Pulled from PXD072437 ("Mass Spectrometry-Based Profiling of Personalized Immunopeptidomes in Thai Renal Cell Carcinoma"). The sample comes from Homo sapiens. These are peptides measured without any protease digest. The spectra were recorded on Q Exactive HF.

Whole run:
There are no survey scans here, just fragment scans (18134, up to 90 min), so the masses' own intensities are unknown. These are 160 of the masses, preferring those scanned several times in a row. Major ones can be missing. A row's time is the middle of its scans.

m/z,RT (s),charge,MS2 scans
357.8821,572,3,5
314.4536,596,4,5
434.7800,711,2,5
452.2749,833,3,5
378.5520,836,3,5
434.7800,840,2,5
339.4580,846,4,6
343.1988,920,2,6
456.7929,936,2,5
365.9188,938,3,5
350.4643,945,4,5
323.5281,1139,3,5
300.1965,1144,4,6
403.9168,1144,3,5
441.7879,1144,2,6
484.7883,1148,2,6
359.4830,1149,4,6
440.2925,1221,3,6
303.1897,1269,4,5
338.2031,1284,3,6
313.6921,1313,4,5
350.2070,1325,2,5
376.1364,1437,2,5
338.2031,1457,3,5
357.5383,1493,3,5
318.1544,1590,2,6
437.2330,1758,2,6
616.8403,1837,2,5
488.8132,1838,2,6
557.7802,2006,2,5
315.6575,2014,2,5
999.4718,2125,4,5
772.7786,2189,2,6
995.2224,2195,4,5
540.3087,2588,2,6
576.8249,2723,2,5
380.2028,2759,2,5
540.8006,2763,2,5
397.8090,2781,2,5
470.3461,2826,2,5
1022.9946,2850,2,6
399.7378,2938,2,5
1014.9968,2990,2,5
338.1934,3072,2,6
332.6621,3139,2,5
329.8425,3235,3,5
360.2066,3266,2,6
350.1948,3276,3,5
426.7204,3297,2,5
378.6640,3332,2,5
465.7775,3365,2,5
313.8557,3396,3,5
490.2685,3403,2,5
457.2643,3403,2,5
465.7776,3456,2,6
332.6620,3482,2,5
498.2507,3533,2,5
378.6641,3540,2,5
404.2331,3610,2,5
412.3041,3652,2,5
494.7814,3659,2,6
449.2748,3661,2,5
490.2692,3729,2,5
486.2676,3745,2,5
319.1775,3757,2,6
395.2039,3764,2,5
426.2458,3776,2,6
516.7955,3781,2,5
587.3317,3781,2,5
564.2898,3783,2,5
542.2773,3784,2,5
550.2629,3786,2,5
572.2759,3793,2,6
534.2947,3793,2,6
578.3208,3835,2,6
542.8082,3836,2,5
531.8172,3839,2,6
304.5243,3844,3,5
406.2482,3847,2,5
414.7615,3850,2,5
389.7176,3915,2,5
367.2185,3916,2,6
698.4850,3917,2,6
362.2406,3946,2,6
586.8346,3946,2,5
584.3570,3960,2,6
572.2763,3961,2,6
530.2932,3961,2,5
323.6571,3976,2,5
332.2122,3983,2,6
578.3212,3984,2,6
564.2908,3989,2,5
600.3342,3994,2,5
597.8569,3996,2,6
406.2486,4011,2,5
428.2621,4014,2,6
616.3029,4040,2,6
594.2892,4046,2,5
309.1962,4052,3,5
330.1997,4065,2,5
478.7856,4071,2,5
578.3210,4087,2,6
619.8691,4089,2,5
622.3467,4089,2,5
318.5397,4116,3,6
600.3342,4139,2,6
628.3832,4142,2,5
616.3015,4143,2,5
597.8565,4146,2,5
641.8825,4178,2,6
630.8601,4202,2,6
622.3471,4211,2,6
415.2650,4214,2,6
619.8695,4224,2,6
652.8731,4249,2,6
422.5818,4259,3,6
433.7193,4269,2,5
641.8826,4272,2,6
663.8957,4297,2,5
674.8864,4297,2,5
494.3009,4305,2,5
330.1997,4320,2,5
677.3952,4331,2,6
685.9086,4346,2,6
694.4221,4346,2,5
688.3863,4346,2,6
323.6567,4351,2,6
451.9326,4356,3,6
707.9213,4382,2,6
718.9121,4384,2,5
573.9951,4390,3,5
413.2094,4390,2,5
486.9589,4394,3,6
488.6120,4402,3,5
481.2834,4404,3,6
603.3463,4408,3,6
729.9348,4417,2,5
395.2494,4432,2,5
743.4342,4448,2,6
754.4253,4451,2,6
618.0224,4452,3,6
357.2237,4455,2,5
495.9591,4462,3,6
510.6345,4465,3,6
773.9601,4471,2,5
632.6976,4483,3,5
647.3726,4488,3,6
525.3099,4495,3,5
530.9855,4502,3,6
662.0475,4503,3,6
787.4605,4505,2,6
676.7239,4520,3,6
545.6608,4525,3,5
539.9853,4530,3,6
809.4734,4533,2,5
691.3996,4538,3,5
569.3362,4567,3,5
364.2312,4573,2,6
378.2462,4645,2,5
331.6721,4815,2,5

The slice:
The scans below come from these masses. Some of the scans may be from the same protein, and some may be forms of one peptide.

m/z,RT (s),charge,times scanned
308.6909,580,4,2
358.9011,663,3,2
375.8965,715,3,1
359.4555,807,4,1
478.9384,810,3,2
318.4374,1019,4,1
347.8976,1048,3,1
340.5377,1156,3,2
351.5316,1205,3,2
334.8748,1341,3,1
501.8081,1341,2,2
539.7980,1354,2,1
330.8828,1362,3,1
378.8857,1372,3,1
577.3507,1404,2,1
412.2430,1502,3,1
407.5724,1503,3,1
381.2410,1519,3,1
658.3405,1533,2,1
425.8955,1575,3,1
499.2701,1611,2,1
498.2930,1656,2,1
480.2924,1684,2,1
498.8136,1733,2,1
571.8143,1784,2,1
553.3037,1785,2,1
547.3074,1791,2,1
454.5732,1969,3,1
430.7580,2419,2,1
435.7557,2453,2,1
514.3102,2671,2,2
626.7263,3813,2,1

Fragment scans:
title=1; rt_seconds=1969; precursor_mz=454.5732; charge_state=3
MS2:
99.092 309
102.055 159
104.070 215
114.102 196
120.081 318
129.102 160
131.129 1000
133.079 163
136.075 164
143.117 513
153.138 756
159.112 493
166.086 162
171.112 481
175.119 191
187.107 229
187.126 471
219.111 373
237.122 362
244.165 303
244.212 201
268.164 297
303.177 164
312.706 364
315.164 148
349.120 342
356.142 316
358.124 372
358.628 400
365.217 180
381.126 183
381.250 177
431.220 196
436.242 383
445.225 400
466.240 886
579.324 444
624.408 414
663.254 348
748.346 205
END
Interpretation: SVQPEELIYQR [0.99]
Identified fragments: 102.055: Imm-E; 136.075: Imm-Y; 159.112: a2; 175.119: y1; 187.107: b2; 303.177: y2; 315.164: b3; 356.142: internal PEE; 466.240: y3; 579.324: y4

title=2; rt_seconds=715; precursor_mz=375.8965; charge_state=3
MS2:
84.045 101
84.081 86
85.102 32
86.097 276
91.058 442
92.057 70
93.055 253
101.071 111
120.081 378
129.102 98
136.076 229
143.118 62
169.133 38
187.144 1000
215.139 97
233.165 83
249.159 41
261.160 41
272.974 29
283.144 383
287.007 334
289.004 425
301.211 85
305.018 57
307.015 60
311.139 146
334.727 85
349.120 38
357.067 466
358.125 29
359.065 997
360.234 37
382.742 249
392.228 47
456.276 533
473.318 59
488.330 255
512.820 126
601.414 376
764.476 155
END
Interpretation: TLFYLGKRK [0.99]
Identified fragments: 84.081: Imm-K-NH3; 86.097: Imm-L/I; 120.081: Imm-F; 129.102: y1-H2O; 136.076: Imm-Y; 187.144: a2; 215.139: b2; 233.165: internal LF-CO; 261.160: internal LF; 283.144: internal FY-CO; 301.211: y5^2; 311.139: internal FY; 382.742: y6^2; 456.276: y7^2; 488.330: y4; 512.820: y8^2; 601.414: y5; 764.476: y6

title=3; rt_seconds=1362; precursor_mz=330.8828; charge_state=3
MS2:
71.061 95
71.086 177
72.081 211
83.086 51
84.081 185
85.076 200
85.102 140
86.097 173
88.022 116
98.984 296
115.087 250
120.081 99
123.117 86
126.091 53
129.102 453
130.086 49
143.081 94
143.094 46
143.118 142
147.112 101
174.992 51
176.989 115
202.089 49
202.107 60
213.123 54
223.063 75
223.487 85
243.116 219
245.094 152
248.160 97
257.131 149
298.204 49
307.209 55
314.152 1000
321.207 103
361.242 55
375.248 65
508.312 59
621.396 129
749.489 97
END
Interpretation: AAVKLFLTK [0.99]
Identified fragments: 72.081: Imm-V; 84.081: Imm-K-NH3; 86.097: Imm-L/I; 115.087: a2; 120.081: Imm-F; 129.102: y1-H2O; 130.086: y1-NH3; 143.081: b2; 147.112: y1; 248.160: y2; 361.242: y3; 375.248: y6^2; 508.312: y4; 621.396: y5; 749.489: y6

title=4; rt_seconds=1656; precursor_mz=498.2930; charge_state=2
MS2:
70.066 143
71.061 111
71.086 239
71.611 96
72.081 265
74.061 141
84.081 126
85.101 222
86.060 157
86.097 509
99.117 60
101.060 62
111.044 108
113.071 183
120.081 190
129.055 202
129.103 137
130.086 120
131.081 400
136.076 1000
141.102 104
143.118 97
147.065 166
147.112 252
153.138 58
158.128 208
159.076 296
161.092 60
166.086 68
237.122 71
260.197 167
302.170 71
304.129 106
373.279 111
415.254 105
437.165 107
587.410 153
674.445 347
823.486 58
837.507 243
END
Interpretation: GTYSTLLIK [0.85]; or GTYSTILIK [0.15]
I/L variants: identical fragment masses.
Identified fragments, assuming the first: 74.061: Imm-T; 84.081: Imm-K-NH3; 86.097: Imm-L/I; 129.103: y1-H2O; 130.086: y1-NH3; 131.081: a2; 136.076: Imm-Y; 147.112: y1; 159.076: b2; 260.197: y2; 302.170: internal STL; 304.129: b3-H2O; 373.279: y3; 415.254: internal STLL; 587.410: y5; 674.445: y6; 837.507: y7

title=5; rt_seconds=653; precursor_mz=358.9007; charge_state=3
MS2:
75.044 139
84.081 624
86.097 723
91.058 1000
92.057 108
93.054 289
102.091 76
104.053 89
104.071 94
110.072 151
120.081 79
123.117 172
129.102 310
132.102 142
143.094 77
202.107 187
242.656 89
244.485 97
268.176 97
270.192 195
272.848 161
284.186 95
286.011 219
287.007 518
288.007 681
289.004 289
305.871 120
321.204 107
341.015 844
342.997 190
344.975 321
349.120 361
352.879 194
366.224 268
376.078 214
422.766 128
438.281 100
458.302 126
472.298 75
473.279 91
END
Interpretation: RIPAHRLVL [0.98]
Identified fragments: 86.097: Imm-L/I; 110.072: Imm-H; 132.102: y1; 270.192: b2; 366.224: b6^2; 422.766: b7^2; 438.281: b4; 472.298: b8^2

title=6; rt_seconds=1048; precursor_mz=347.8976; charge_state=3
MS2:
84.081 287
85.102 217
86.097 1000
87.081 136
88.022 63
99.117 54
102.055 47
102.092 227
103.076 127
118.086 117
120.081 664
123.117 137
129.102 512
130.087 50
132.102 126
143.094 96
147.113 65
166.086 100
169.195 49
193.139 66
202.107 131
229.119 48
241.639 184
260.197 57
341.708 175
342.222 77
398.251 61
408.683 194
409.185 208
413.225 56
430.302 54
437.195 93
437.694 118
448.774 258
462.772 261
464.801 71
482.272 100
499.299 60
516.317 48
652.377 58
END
Interpretation: KKNQIGLKI [0.99]
Identified fragments: 84.081: Imm-K-NH3; 86.097: Imm-L/I; 129.102: b2^2; 132.102: y1; 241.639: b4-NH3^2; 260.197: y2; 342.222: parent-NH3^3; 430.302: y4; 482.272: b4-NH3; 499.299: b4; 652.377: b6-NH3

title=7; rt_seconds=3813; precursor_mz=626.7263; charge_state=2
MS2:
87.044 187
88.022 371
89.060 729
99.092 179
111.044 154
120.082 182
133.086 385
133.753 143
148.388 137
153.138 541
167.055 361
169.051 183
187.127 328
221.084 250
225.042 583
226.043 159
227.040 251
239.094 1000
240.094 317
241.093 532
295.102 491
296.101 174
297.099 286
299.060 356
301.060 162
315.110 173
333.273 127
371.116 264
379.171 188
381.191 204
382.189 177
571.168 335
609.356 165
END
Interpretation: unassigned

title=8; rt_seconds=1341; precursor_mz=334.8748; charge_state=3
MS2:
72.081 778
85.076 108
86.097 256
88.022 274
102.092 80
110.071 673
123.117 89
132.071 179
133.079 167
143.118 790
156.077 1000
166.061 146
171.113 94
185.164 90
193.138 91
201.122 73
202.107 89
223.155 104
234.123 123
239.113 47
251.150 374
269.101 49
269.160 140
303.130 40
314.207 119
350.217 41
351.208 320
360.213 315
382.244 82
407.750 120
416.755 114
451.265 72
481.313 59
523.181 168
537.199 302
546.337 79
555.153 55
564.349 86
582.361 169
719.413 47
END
Interpretation: AVLHTVLLH [0.99]
Identified fragments: 72.081: Imm-V; 86.097: Imm-L/I; 110.071: Imm-H; 143.118: a2; 156.077: y1; 171.113: b2; 201.122: internal TV; 239.113: internal HT; 251.150: y2-H2O; 269.160: y2; 314.207: internal TVL; 350.217: internal VLH; 351.208: y6-H2O^2; 360.213: y6^2; 382.244: y3; 407.750: y7-H2O^2; 416.755: y7^2; 451.265: internal VLHT; 481.313: y4; 564.349: y5-H2O; 582.361: y5; 719.413: y6

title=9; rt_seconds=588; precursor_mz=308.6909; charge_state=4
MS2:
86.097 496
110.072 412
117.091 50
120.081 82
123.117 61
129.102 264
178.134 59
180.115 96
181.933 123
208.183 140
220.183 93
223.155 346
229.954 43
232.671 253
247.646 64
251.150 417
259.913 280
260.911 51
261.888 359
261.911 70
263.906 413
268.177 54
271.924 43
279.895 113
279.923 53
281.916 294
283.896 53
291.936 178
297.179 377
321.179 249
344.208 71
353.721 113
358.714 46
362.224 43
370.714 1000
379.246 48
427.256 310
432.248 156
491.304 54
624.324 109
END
Interpretation: HLKIVYRRF [0.98]
Identified fragments: 86.097: Imm-L/I; 110.072: Imm-H; 120.081: Imm-F; 223.155: a2; 251.150: b2; 321.179: y4^2; 370.714: y5^2; 379.246: b3; 427.256: y6^2; 491.304: y7^2; 624.324: y4-NH3

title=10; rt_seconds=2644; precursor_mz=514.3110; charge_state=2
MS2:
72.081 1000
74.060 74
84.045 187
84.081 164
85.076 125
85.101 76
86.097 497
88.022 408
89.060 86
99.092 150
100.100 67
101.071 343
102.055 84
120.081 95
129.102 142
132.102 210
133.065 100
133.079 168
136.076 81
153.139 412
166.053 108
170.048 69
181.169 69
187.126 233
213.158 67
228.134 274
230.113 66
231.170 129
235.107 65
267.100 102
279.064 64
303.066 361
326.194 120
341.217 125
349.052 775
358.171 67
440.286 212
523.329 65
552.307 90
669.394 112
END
Interpretation: VQLVTQQVI [0.98]
Identified fragments: 72.081: Imm-V; 74.060: Imm-T; 84.045: Imm-Q-NH3; 86.097: Imm-L/I; 101.071: Imm-Q; 132.102: y1; 213.158: y2-H2O; 228.134: b2; 231.170: y2; 341.217: b3; 358.171: internal TQQ; 440.286: b4; 669.394: b6

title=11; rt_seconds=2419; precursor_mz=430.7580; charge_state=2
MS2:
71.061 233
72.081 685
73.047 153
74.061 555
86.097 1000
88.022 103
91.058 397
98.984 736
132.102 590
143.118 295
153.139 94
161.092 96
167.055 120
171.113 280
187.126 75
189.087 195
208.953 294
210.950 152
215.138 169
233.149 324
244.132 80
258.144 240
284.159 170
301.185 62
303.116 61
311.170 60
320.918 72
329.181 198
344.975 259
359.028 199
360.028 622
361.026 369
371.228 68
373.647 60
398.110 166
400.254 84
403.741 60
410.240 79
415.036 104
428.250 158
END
Interpretation: VATGVISTL [0.98]
Identified fragments: 72.081: Imm-V; 74.061: Imm-T; 86.097: Imm-L/I; 132.102: y1; 143.118: a2; 171.113: b2; 215.138: y2-H2O; 233.149: y2; 258.144: internal TGV; 301.185: a4; 311.170: b4-H2O; 329.181: b4; 371.228: internal TGVI; 400.254: a5; 410.240: b5-H2O; 428.250: b5

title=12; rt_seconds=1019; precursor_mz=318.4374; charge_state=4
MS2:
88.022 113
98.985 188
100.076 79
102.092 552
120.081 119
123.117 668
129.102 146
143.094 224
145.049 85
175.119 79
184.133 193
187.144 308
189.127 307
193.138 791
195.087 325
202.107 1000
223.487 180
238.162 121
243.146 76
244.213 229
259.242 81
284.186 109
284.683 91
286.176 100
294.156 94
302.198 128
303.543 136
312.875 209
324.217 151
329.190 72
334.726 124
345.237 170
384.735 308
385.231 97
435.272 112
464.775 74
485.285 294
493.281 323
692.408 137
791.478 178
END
Interpretation: ATIGHVEKFLR [0.90]
Identified fragments: 120.081: Imm-F; 175.119: y1; 286.176: b3; 329.190: y8^3; 435.272: y3; 464.775: y7^2; 493.281: y8^2; 692.408: y5; 791.478: y6

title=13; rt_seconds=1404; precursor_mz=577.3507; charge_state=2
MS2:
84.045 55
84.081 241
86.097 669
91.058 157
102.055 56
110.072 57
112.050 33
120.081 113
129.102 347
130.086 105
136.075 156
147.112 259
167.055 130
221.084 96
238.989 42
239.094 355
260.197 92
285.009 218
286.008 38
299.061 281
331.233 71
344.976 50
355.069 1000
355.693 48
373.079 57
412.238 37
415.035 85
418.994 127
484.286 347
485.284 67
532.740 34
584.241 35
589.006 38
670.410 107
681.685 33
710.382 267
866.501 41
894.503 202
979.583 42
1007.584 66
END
Interpretation: RIVDPEIALK [0.99]
Identified fragments: 84.045: Imm-E-H2O; 84.081: Imm-K-NH3; 86.097: Imm-L/I; 102.055: Imm-E; 129.102: y1-H2O; 130.086: y1-NH3; 147.112: y1; 260.197: y2; 331.233: y3; 355.693: b6^2; 412.238: b7^2; 484.286: b4; 670.410: y6; 710.382: b6; 866.501: y8-H2O; 894.503: b8; 979.583: y9-H2O; 1007.584: b9

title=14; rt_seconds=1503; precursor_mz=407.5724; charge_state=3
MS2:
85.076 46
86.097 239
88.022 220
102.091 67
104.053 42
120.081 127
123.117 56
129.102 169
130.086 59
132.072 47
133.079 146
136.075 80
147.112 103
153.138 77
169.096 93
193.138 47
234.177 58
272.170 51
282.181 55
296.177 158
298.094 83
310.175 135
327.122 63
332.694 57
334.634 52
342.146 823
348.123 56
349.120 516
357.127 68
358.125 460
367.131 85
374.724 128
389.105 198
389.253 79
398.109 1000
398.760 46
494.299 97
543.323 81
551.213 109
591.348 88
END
Interpretation: KLFPGSPAIYK [0.99]
Identified fragments: 86.097: Imm-L/I; 120.081: Imm-F; 129.102: y1-H2O; 130.086: y1-NH3; 136.075: Imm-Y; 147.112: y1; 272.170: b5^2; 282.181: internal PAI; 296.177: y5^2; 310.175: y2; 389.253: b3; 494.299: y4; 543.323: b5; 591.348: y5

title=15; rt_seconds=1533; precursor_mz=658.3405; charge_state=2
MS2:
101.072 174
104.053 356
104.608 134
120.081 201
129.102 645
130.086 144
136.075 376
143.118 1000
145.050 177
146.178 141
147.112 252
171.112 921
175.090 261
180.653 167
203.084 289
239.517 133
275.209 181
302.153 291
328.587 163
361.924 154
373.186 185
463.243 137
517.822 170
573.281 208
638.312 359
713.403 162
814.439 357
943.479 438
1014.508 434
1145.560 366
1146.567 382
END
Interpretation: AVMAESAFSFKK [0.99]
Identified fragments: 104.053: Imm-M; 120.081: Imm-F; 129.102: y1-H2O; 130.086: y1-NH3; 143.118: a2; 147.112: y1; 171.112: b2; 175.090: internal MA-CO; 203.084: internal MA; 275.209: y2; 302.153: b3; 373.186: b4; 463.243: y8-H2O^2; 573.281: y10^2; 814.439: y7; 943.479: y8; 1014.508: y9; 1145.560: y10; 1146.567: y10 iso1

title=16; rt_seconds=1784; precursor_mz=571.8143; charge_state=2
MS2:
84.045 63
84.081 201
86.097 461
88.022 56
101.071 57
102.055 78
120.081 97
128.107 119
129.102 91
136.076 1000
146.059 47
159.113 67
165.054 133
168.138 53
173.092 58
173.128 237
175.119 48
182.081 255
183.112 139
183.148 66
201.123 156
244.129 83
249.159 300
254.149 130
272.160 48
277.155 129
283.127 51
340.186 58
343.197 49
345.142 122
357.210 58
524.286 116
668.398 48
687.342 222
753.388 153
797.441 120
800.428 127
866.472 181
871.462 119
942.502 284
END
Interpretation: VTAALYSVYR [0.99]
Identified fragments: 86.097: Imm-L/I; 136.076: Imm-Y; 173.092: internal TA; 173.128: a2; 175.119: y1; 183.112: b2-H2O; 201.123: b2; 244.129: internal TAA; 249.159: internal LY-CO; 254.149: b3-H2O; 272.160: b3; 277.155: internal LY; 343.197: b4; 357.210: internal TAAL; 524.286: y4; 687.342: y5; 800.428: y6; 871.462: y7; 942.502: y8

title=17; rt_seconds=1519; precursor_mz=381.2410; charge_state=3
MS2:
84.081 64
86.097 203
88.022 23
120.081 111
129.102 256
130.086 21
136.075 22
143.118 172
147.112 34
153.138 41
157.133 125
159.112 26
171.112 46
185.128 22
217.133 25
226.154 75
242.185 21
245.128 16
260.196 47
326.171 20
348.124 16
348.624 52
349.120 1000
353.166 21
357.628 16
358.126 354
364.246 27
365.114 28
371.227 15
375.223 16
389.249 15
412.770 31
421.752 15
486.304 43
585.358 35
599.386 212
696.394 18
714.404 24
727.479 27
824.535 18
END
Interpretation: AVFPKPLITR [0.99]
Identified fragments: 84.081: Imm-K-NH3; 86.097: Imm-L/I; 120.081: Imm-F; 143.118: a2; 171.112: b2; 364.246: y6^2; 389.249: y3; 412.770: y7^2; 486.304: y8^2; 599.386: y5; 727.479: y6; 824.535: y7

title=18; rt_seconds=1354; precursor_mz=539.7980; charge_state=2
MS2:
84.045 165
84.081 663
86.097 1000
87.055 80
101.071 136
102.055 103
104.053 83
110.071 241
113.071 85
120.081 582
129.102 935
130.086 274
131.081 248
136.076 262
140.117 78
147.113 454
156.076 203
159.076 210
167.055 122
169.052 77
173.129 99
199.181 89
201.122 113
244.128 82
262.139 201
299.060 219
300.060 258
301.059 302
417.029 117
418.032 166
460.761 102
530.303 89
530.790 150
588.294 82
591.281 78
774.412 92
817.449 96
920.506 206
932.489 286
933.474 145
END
Interpretation: GTFERLLDK [0.98]
Identified fragments: 84.045: Imm-E-H2O; 84.081: Imm-K-NH3; 86.097: Imm-L/I; 102.055: Imm-E; 120.081: Imm-F; 129.102: y1-H2O; 130.086: y1-NH3; 131.081: a2; 147.113: y1; 159.076: b2; 244.128: y2-H2O; 262.139: y2; 460.761: y7^2; 530.790: parent-H2O^2; 591.281: b5; 817.449: b7; 920.506: y7; 932.489: b8

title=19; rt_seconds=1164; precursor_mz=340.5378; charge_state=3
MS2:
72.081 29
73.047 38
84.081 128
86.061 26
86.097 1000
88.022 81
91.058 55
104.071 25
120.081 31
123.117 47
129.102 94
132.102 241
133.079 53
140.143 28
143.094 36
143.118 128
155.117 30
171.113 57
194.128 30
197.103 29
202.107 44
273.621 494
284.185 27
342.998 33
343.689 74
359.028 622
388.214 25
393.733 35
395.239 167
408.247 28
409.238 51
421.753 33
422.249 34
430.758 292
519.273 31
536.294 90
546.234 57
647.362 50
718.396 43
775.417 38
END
Interpretation: GRFGTKGLAI [0.90]
Identified fragments: 84.081: Imm-K-NH3; 86.097: Imm-L/I; 120.081: Imm-F; 132.102: y1; 197.103: b2-NH3; 343.689: b7-H2O^2; 409.238: b8^2; 519.273: b5; 647.362: b6

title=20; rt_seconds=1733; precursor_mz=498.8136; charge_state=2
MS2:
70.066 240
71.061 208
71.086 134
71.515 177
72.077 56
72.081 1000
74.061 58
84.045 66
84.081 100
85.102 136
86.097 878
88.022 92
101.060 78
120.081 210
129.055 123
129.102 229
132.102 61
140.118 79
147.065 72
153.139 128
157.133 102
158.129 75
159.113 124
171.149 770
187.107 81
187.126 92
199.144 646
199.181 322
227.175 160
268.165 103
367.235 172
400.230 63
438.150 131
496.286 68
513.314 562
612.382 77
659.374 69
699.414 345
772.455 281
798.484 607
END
Interpretation: VVVSVPQRI [0.99]
Identified fragments: 70.066: Imm-P; 72.081: Imm-V; 84.045: Imm-Q-NH3; 86.097: Imm-L/I; 132.102: y1; 159.113: internal VS-CO; 171.149: a2; 187.107: internal VS; 199.144: b2; 367.235: b4-H2O; 496.286: y4-NH3; 513.314: y4; 612.382: y5; 699.414: y6; 798.484: y7

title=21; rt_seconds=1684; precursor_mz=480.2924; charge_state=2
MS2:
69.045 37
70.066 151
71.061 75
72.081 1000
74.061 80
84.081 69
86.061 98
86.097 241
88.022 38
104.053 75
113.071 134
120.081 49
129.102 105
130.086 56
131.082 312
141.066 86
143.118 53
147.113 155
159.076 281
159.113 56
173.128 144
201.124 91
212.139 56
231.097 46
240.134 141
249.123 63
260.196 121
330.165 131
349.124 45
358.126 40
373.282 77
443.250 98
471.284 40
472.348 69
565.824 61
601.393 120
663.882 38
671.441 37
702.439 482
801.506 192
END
Interpretation: GTVTEVLLK [0.99]
Identified fragments: 72.081: Imm-V; 74.061: Imm-T; 84.081: Imm-K-NH3; 86.097: Imm-L/I; 129.102: y1-H2O; 130.086: y1-NH3; 131.082: a2; 141.066: b2-H2O; 147.113: y1; 159.076: b2; 173.128: internal TV-CO; 201.124: internal TV; 231.097: internal TE; 240.134: b3-H2O; 260.196: y2; 330.165: internal VTE; 373.282: y3; 443.250: internal TEVL; 471.284: parent-H2O^2; 472.348: y4; 601.393: y5; 702.439: y6; 801.506: y7

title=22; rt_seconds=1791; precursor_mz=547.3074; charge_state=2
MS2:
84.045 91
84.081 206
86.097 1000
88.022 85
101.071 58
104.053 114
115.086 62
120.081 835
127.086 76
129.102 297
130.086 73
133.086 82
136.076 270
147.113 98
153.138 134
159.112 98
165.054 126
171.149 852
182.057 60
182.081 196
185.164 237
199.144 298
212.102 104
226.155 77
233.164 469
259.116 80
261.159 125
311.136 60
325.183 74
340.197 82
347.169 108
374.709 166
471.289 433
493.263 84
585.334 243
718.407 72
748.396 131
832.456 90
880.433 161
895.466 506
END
Interpretation: VVFYNPNLK [0.99]
Identified fragments: 84.081: Imm-K-NH3; 86.097: Imm-L/I; 120.081: Imm-F; 129.102: y1-H2O; 130.086: y1-NH3; 136.076: Imm-Y; 147.113: y1; 171.149: a2; 199.144: b2; 212.102: internal NP; 311.136: internal FY; 471.289: y4; 585.334: y5; 748.396: y6; 895.466: y7

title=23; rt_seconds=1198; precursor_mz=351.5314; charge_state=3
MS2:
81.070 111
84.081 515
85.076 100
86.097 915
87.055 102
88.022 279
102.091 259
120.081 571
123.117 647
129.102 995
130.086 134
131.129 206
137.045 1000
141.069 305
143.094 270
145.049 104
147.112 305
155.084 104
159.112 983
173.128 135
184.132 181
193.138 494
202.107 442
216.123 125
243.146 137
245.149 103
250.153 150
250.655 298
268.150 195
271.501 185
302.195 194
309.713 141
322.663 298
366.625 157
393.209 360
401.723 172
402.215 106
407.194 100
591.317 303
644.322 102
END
Interpretation: SVFKAIMEK [0.90]
Identified fragments: 84.081: Imm-K-NH3; 86.097: Imm-L/I; 120.081: Imm-F; 129.102: y1-H2O; 130.086: y1-NH3; 147.112: y1; 159.112: a2; 407.194: y3; 591.317: y5

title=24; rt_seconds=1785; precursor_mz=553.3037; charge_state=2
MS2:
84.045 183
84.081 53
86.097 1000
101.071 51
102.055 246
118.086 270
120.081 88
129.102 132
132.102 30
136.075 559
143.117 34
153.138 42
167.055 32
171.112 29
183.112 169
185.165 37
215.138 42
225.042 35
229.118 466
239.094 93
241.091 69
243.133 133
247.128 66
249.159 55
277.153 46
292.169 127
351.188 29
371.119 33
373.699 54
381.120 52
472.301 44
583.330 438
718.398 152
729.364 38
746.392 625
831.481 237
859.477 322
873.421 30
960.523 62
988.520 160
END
Interpretation: RINAQYLEV [0.95]
Identified fragments: 84.045: Imm-E-H2O; 86.097: Imm-L/I; 101.071: Imm-Q; 102.055: Imm-E; 118.086: y1; 136.075: Imm-Y; 215.138: internal LE-CO; 229.118: y2-H2O; 243.133: internal LE; 247.128: y2; 249.159: internal YL-CO; 277.153: internal YL; 292.169: b5^2; 373.699: b6^2; 583.330: b5; 718.398: a6; 729.364: b6-NH3; 746.392: b6; 831.481: a7; 859.477: b7; 960.523: a8; 988.520: b8

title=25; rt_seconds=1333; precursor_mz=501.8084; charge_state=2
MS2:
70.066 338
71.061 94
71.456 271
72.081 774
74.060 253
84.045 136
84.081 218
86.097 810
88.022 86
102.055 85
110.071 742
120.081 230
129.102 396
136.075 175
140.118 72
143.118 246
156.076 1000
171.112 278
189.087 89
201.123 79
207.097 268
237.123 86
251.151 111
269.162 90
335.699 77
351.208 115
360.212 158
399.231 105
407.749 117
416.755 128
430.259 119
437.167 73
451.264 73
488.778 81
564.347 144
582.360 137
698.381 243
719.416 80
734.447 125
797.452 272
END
The same neutral mass as scan 8, in a different charge state and at about the same time. Shared peaks include scan 8's b2, y1, y2, y5, y6, y6^2 and y7^2.
Interpretation: AVLHTVLLH [0.99]
Identified fragments: 72.081: Imm-V; 74.060: Imm-T; 86.097: Imm-L/I; 110.071: Imm-H; 143.118: a2; 156.076: y1; 171.112: b2; 201.123: internal TV; 251.151: y2-H2O; 269.162: y2; 351.208: y6-H2O^2; 360.212: y6^2; 407.749: y7-H2O^2; 416.755: y7^2; 451.264: internal VLHT; 564.347: y5-H2O; 582.360: y5; 719.416: y6; 734.447: b7

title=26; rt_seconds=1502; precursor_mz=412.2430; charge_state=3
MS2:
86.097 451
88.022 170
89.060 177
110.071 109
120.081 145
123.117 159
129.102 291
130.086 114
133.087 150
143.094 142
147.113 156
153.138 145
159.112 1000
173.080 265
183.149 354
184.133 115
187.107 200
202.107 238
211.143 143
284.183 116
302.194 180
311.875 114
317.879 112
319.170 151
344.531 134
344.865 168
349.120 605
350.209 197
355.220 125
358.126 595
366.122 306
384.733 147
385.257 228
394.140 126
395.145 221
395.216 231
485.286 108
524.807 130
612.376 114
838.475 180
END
Interpretation: SVPLAEHLQIK [0.90]
Identified fragments: 86.097: Imm-L/I; 110.071: Imm-H; 129.102: y1-H2O; 130.086: y1-NH3; 147.113: y1; 159.112: a2; 187.107: b2; 350.209: y9^3; 524.807: y9^2; 838.475: y7

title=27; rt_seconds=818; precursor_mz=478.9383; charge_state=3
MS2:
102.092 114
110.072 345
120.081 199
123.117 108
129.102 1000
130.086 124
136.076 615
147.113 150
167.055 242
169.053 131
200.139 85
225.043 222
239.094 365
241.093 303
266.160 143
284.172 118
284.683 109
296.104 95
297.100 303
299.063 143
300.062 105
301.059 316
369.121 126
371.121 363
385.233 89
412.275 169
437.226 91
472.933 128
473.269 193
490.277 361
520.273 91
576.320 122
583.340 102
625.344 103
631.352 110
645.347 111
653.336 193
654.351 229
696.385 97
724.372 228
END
Interpretation: RVAYYAKWIHK [0.99]
Identified fragments: 110.072: Imm-H; 120.081: b2-NH3^2; 129.102: y1-H2O; 130.086: y1-NH3; 136.076: Imm-Y; 147.113: y1; 266.160: y2-H2O; 284.172: y2; 437.226: internal WIH; 472.933: parent-H2O^3; 473.269: y7^2; 490.277: b4; 576.320: b9^2; 583.340: y4; 625.344: a5; 653.336: b5; 696.385: a6; 724.372: b6

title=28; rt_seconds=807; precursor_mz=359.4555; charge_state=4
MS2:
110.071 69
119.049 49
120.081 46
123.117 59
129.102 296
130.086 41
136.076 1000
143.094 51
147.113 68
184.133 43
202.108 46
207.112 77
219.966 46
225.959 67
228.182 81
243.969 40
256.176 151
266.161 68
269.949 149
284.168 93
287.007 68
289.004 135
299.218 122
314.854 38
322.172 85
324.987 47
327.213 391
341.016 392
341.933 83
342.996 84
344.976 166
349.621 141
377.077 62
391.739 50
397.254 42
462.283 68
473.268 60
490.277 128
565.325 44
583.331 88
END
Same neutral mass as scan 27, in a different charge state and at about the same time. The peaks in common include that scan's b4, y1, y2, y4 and y7^2.
Interpretation: RVAYYAKWIHK [0.99]
Identified fragments: 110.071: Imm-H; 120.081: b2-NH3^2; 129.102: y1-H2O; 130.086: y1-NH3; 136.076: Imm-Y; 147.113: y1; 228.182: a2; 256.176: b2; 266.161: y2-H2O; 284.168: y2; 299.218: a3; 327.213: b3; 391.739: y6^2; 397.254: y3; 462.283: a4; 473.268: y7^2; 490.277: b4; 565.325: y4-H2O; 583.331: y4

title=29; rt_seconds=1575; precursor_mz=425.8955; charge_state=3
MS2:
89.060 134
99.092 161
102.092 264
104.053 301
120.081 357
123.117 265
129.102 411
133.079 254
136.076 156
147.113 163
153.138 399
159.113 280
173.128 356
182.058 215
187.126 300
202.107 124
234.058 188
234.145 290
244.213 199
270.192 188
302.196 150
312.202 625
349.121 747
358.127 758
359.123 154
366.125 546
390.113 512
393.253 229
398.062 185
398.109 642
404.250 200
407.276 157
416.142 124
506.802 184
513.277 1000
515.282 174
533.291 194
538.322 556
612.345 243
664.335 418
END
Interpretation: RIQDVMEGLSK [0.99]
Identified fragments: 104.053: Imm-M; 129.102: y1-H2O; 147.113: y1; 234.145: y2; 270.192: b2; 404.250: y4; 513.277: b4; 515.282: y5-H2O; 533.291: y5; 612.345: b5; 664.335: y6

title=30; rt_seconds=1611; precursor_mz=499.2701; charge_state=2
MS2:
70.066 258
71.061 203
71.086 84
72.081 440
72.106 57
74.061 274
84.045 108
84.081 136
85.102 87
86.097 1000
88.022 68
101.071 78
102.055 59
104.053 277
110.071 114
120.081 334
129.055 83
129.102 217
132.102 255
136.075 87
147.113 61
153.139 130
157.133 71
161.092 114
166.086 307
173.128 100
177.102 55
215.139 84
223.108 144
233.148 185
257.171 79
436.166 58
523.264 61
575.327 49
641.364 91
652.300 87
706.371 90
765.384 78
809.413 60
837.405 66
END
Interpretation: AQHSVELTL [0.98]
Identified fragments: 72.081: Imm-V; 74.061: Imm-T; 84.045: Imm-E-H2O; 86.097: Imm-L/I; 101.071: Imm-Q; 102.055: Imm-E; 110.071: Imm-H; 132.102: y1; 215.139: y2-H2O; 233.148: y2; 523.264: b5; 652.300: b6; 765.384: b7

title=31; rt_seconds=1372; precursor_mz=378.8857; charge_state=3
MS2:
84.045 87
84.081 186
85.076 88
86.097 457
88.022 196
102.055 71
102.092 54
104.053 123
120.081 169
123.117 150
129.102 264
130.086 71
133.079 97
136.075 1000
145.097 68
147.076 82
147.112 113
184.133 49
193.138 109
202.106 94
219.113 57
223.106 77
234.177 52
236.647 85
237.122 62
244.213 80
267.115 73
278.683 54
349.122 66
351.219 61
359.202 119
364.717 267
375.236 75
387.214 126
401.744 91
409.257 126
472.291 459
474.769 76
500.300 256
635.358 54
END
Interpretation: RVMLYPSRI [0.90]
Identified fragments: 86.097: Imm-L/I; 104.053: Imm-M; 120.081: b2-NH3^2; 136.075: Imm-Y; 236.647: y4^2; 375.236: y3; 387.214: b3; 472.291: y4; 500.300: b4; 635.358: y5

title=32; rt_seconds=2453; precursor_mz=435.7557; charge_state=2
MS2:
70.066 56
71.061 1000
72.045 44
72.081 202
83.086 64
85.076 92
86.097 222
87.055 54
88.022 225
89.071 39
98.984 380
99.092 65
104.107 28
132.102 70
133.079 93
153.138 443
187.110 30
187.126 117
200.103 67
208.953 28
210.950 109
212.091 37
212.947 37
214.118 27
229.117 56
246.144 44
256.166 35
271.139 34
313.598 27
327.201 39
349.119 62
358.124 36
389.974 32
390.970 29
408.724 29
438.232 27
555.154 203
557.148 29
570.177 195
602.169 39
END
Interpretation: AQAALAVNI [0.95]
Identified fragments: 72.081: Imm-V; 86.097: Imm-L/I; 87.055: Imm-N; 132.102: y1; 200.103: b2; 229.117: y2-NH3; 246.144: y2; 271.139: b3; 327.201: y3-H2O; 438.232: b5-NH3

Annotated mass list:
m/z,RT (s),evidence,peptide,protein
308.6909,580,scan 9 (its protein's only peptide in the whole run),HLKIVYRRF,RPL37 (rests on one peptide)
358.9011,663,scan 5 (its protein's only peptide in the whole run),RIPAHRLVL,KLHL4 (or a close relative) (rests on one peptide)
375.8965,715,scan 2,TLFYLGKRK,SAMD9L
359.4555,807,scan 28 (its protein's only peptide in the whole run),RVAYYAKWIHK,HGF (rests on one peptide)
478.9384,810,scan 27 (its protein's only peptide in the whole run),RVAYYAKWIHK,HGF (rests on one peptide)
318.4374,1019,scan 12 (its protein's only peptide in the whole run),ATIGHVEKFLR,PCGF6 (rests on one peptide)
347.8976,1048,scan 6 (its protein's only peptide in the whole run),KKNQIGLKI,CYLD (rests on one peptide)
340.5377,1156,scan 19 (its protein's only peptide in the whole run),GRFGTKGLAI,DDX39A (or a close relative) (rests on one peptide)
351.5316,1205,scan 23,SVFKAIMEK,SERPING1
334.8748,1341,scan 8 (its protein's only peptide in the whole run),AVLHTVLLH,ATG101 (rests on one peptide)
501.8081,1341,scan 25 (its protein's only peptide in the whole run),AVLHTVLLH,ATG101 (rests on one peptide)
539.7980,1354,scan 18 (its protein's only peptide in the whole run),GTFERLLDK,HGS (rests on one peptide)
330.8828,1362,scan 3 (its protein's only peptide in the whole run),AAVKLFLTK,HPF1 (rests on one peptide)
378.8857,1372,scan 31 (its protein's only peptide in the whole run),RVMLYPSRI,RPL35A (rests on one peptide)
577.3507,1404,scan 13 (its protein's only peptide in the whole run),RIVDPEIALK,CSTF2 (rests on one peptide)
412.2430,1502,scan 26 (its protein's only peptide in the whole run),SVPLAEHLQIK,UACA (rests on one peptide)
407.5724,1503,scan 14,KLFPGSPAIYK,RANBP2 (or a close relative)
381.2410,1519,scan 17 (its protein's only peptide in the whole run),AVFPKPLITR,NRP1 (rests on one peptide)
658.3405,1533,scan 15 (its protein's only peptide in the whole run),AVMAESAFSFKK,COPS8 (rests on one peptide)
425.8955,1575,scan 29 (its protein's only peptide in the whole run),RIQDVMEGLSK,PLEKHA5 (rests on one peptide)
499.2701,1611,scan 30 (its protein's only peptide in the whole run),AQHSVELTL,EXOC1 (rests on one peptide)
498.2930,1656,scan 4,GTYSTLLIK,SAMD9L (or a close relative)
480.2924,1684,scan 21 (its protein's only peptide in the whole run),GTVTEVLLK,RRN3P2 (or a close relative) (rests on one peptide)
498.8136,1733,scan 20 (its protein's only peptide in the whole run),VVVSVPQRI,NUP210 (rests on one peptide)
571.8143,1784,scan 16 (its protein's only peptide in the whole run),VTAALYSVYR,MUL1 (rests on one peptide)
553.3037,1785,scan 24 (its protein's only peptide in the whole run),RINAQYLEV,HAUS4 (rests on one peptide)
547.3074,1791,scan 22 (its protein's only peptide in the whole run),VVFYNPNLK,RHOBTB3 (rests on one peptide)
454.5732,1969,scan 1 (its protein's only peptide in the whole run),SVQPEELIYQR,CC2D2A (rests on one peptide)
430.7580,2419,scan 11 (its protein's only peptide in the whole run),VATGVISTL,ASL (rests on one peptide)
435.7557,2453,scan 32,AQAALAVNI,CCT6A
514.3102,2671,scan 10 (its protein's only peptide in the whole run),VQLVTQQVI,GIT2 (rests on one peptide)
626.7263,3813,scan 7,unknown,-

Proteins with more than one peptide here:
- Scans 2 and 4: 2 peptides of Sterile alpha motif domain-containing protein 9-like (SAMD9L, Q8IVG5). These scans cover residues 965-973 and 1474-1482 of its 1584 residues. 1 of the peptides could also come from a close relative.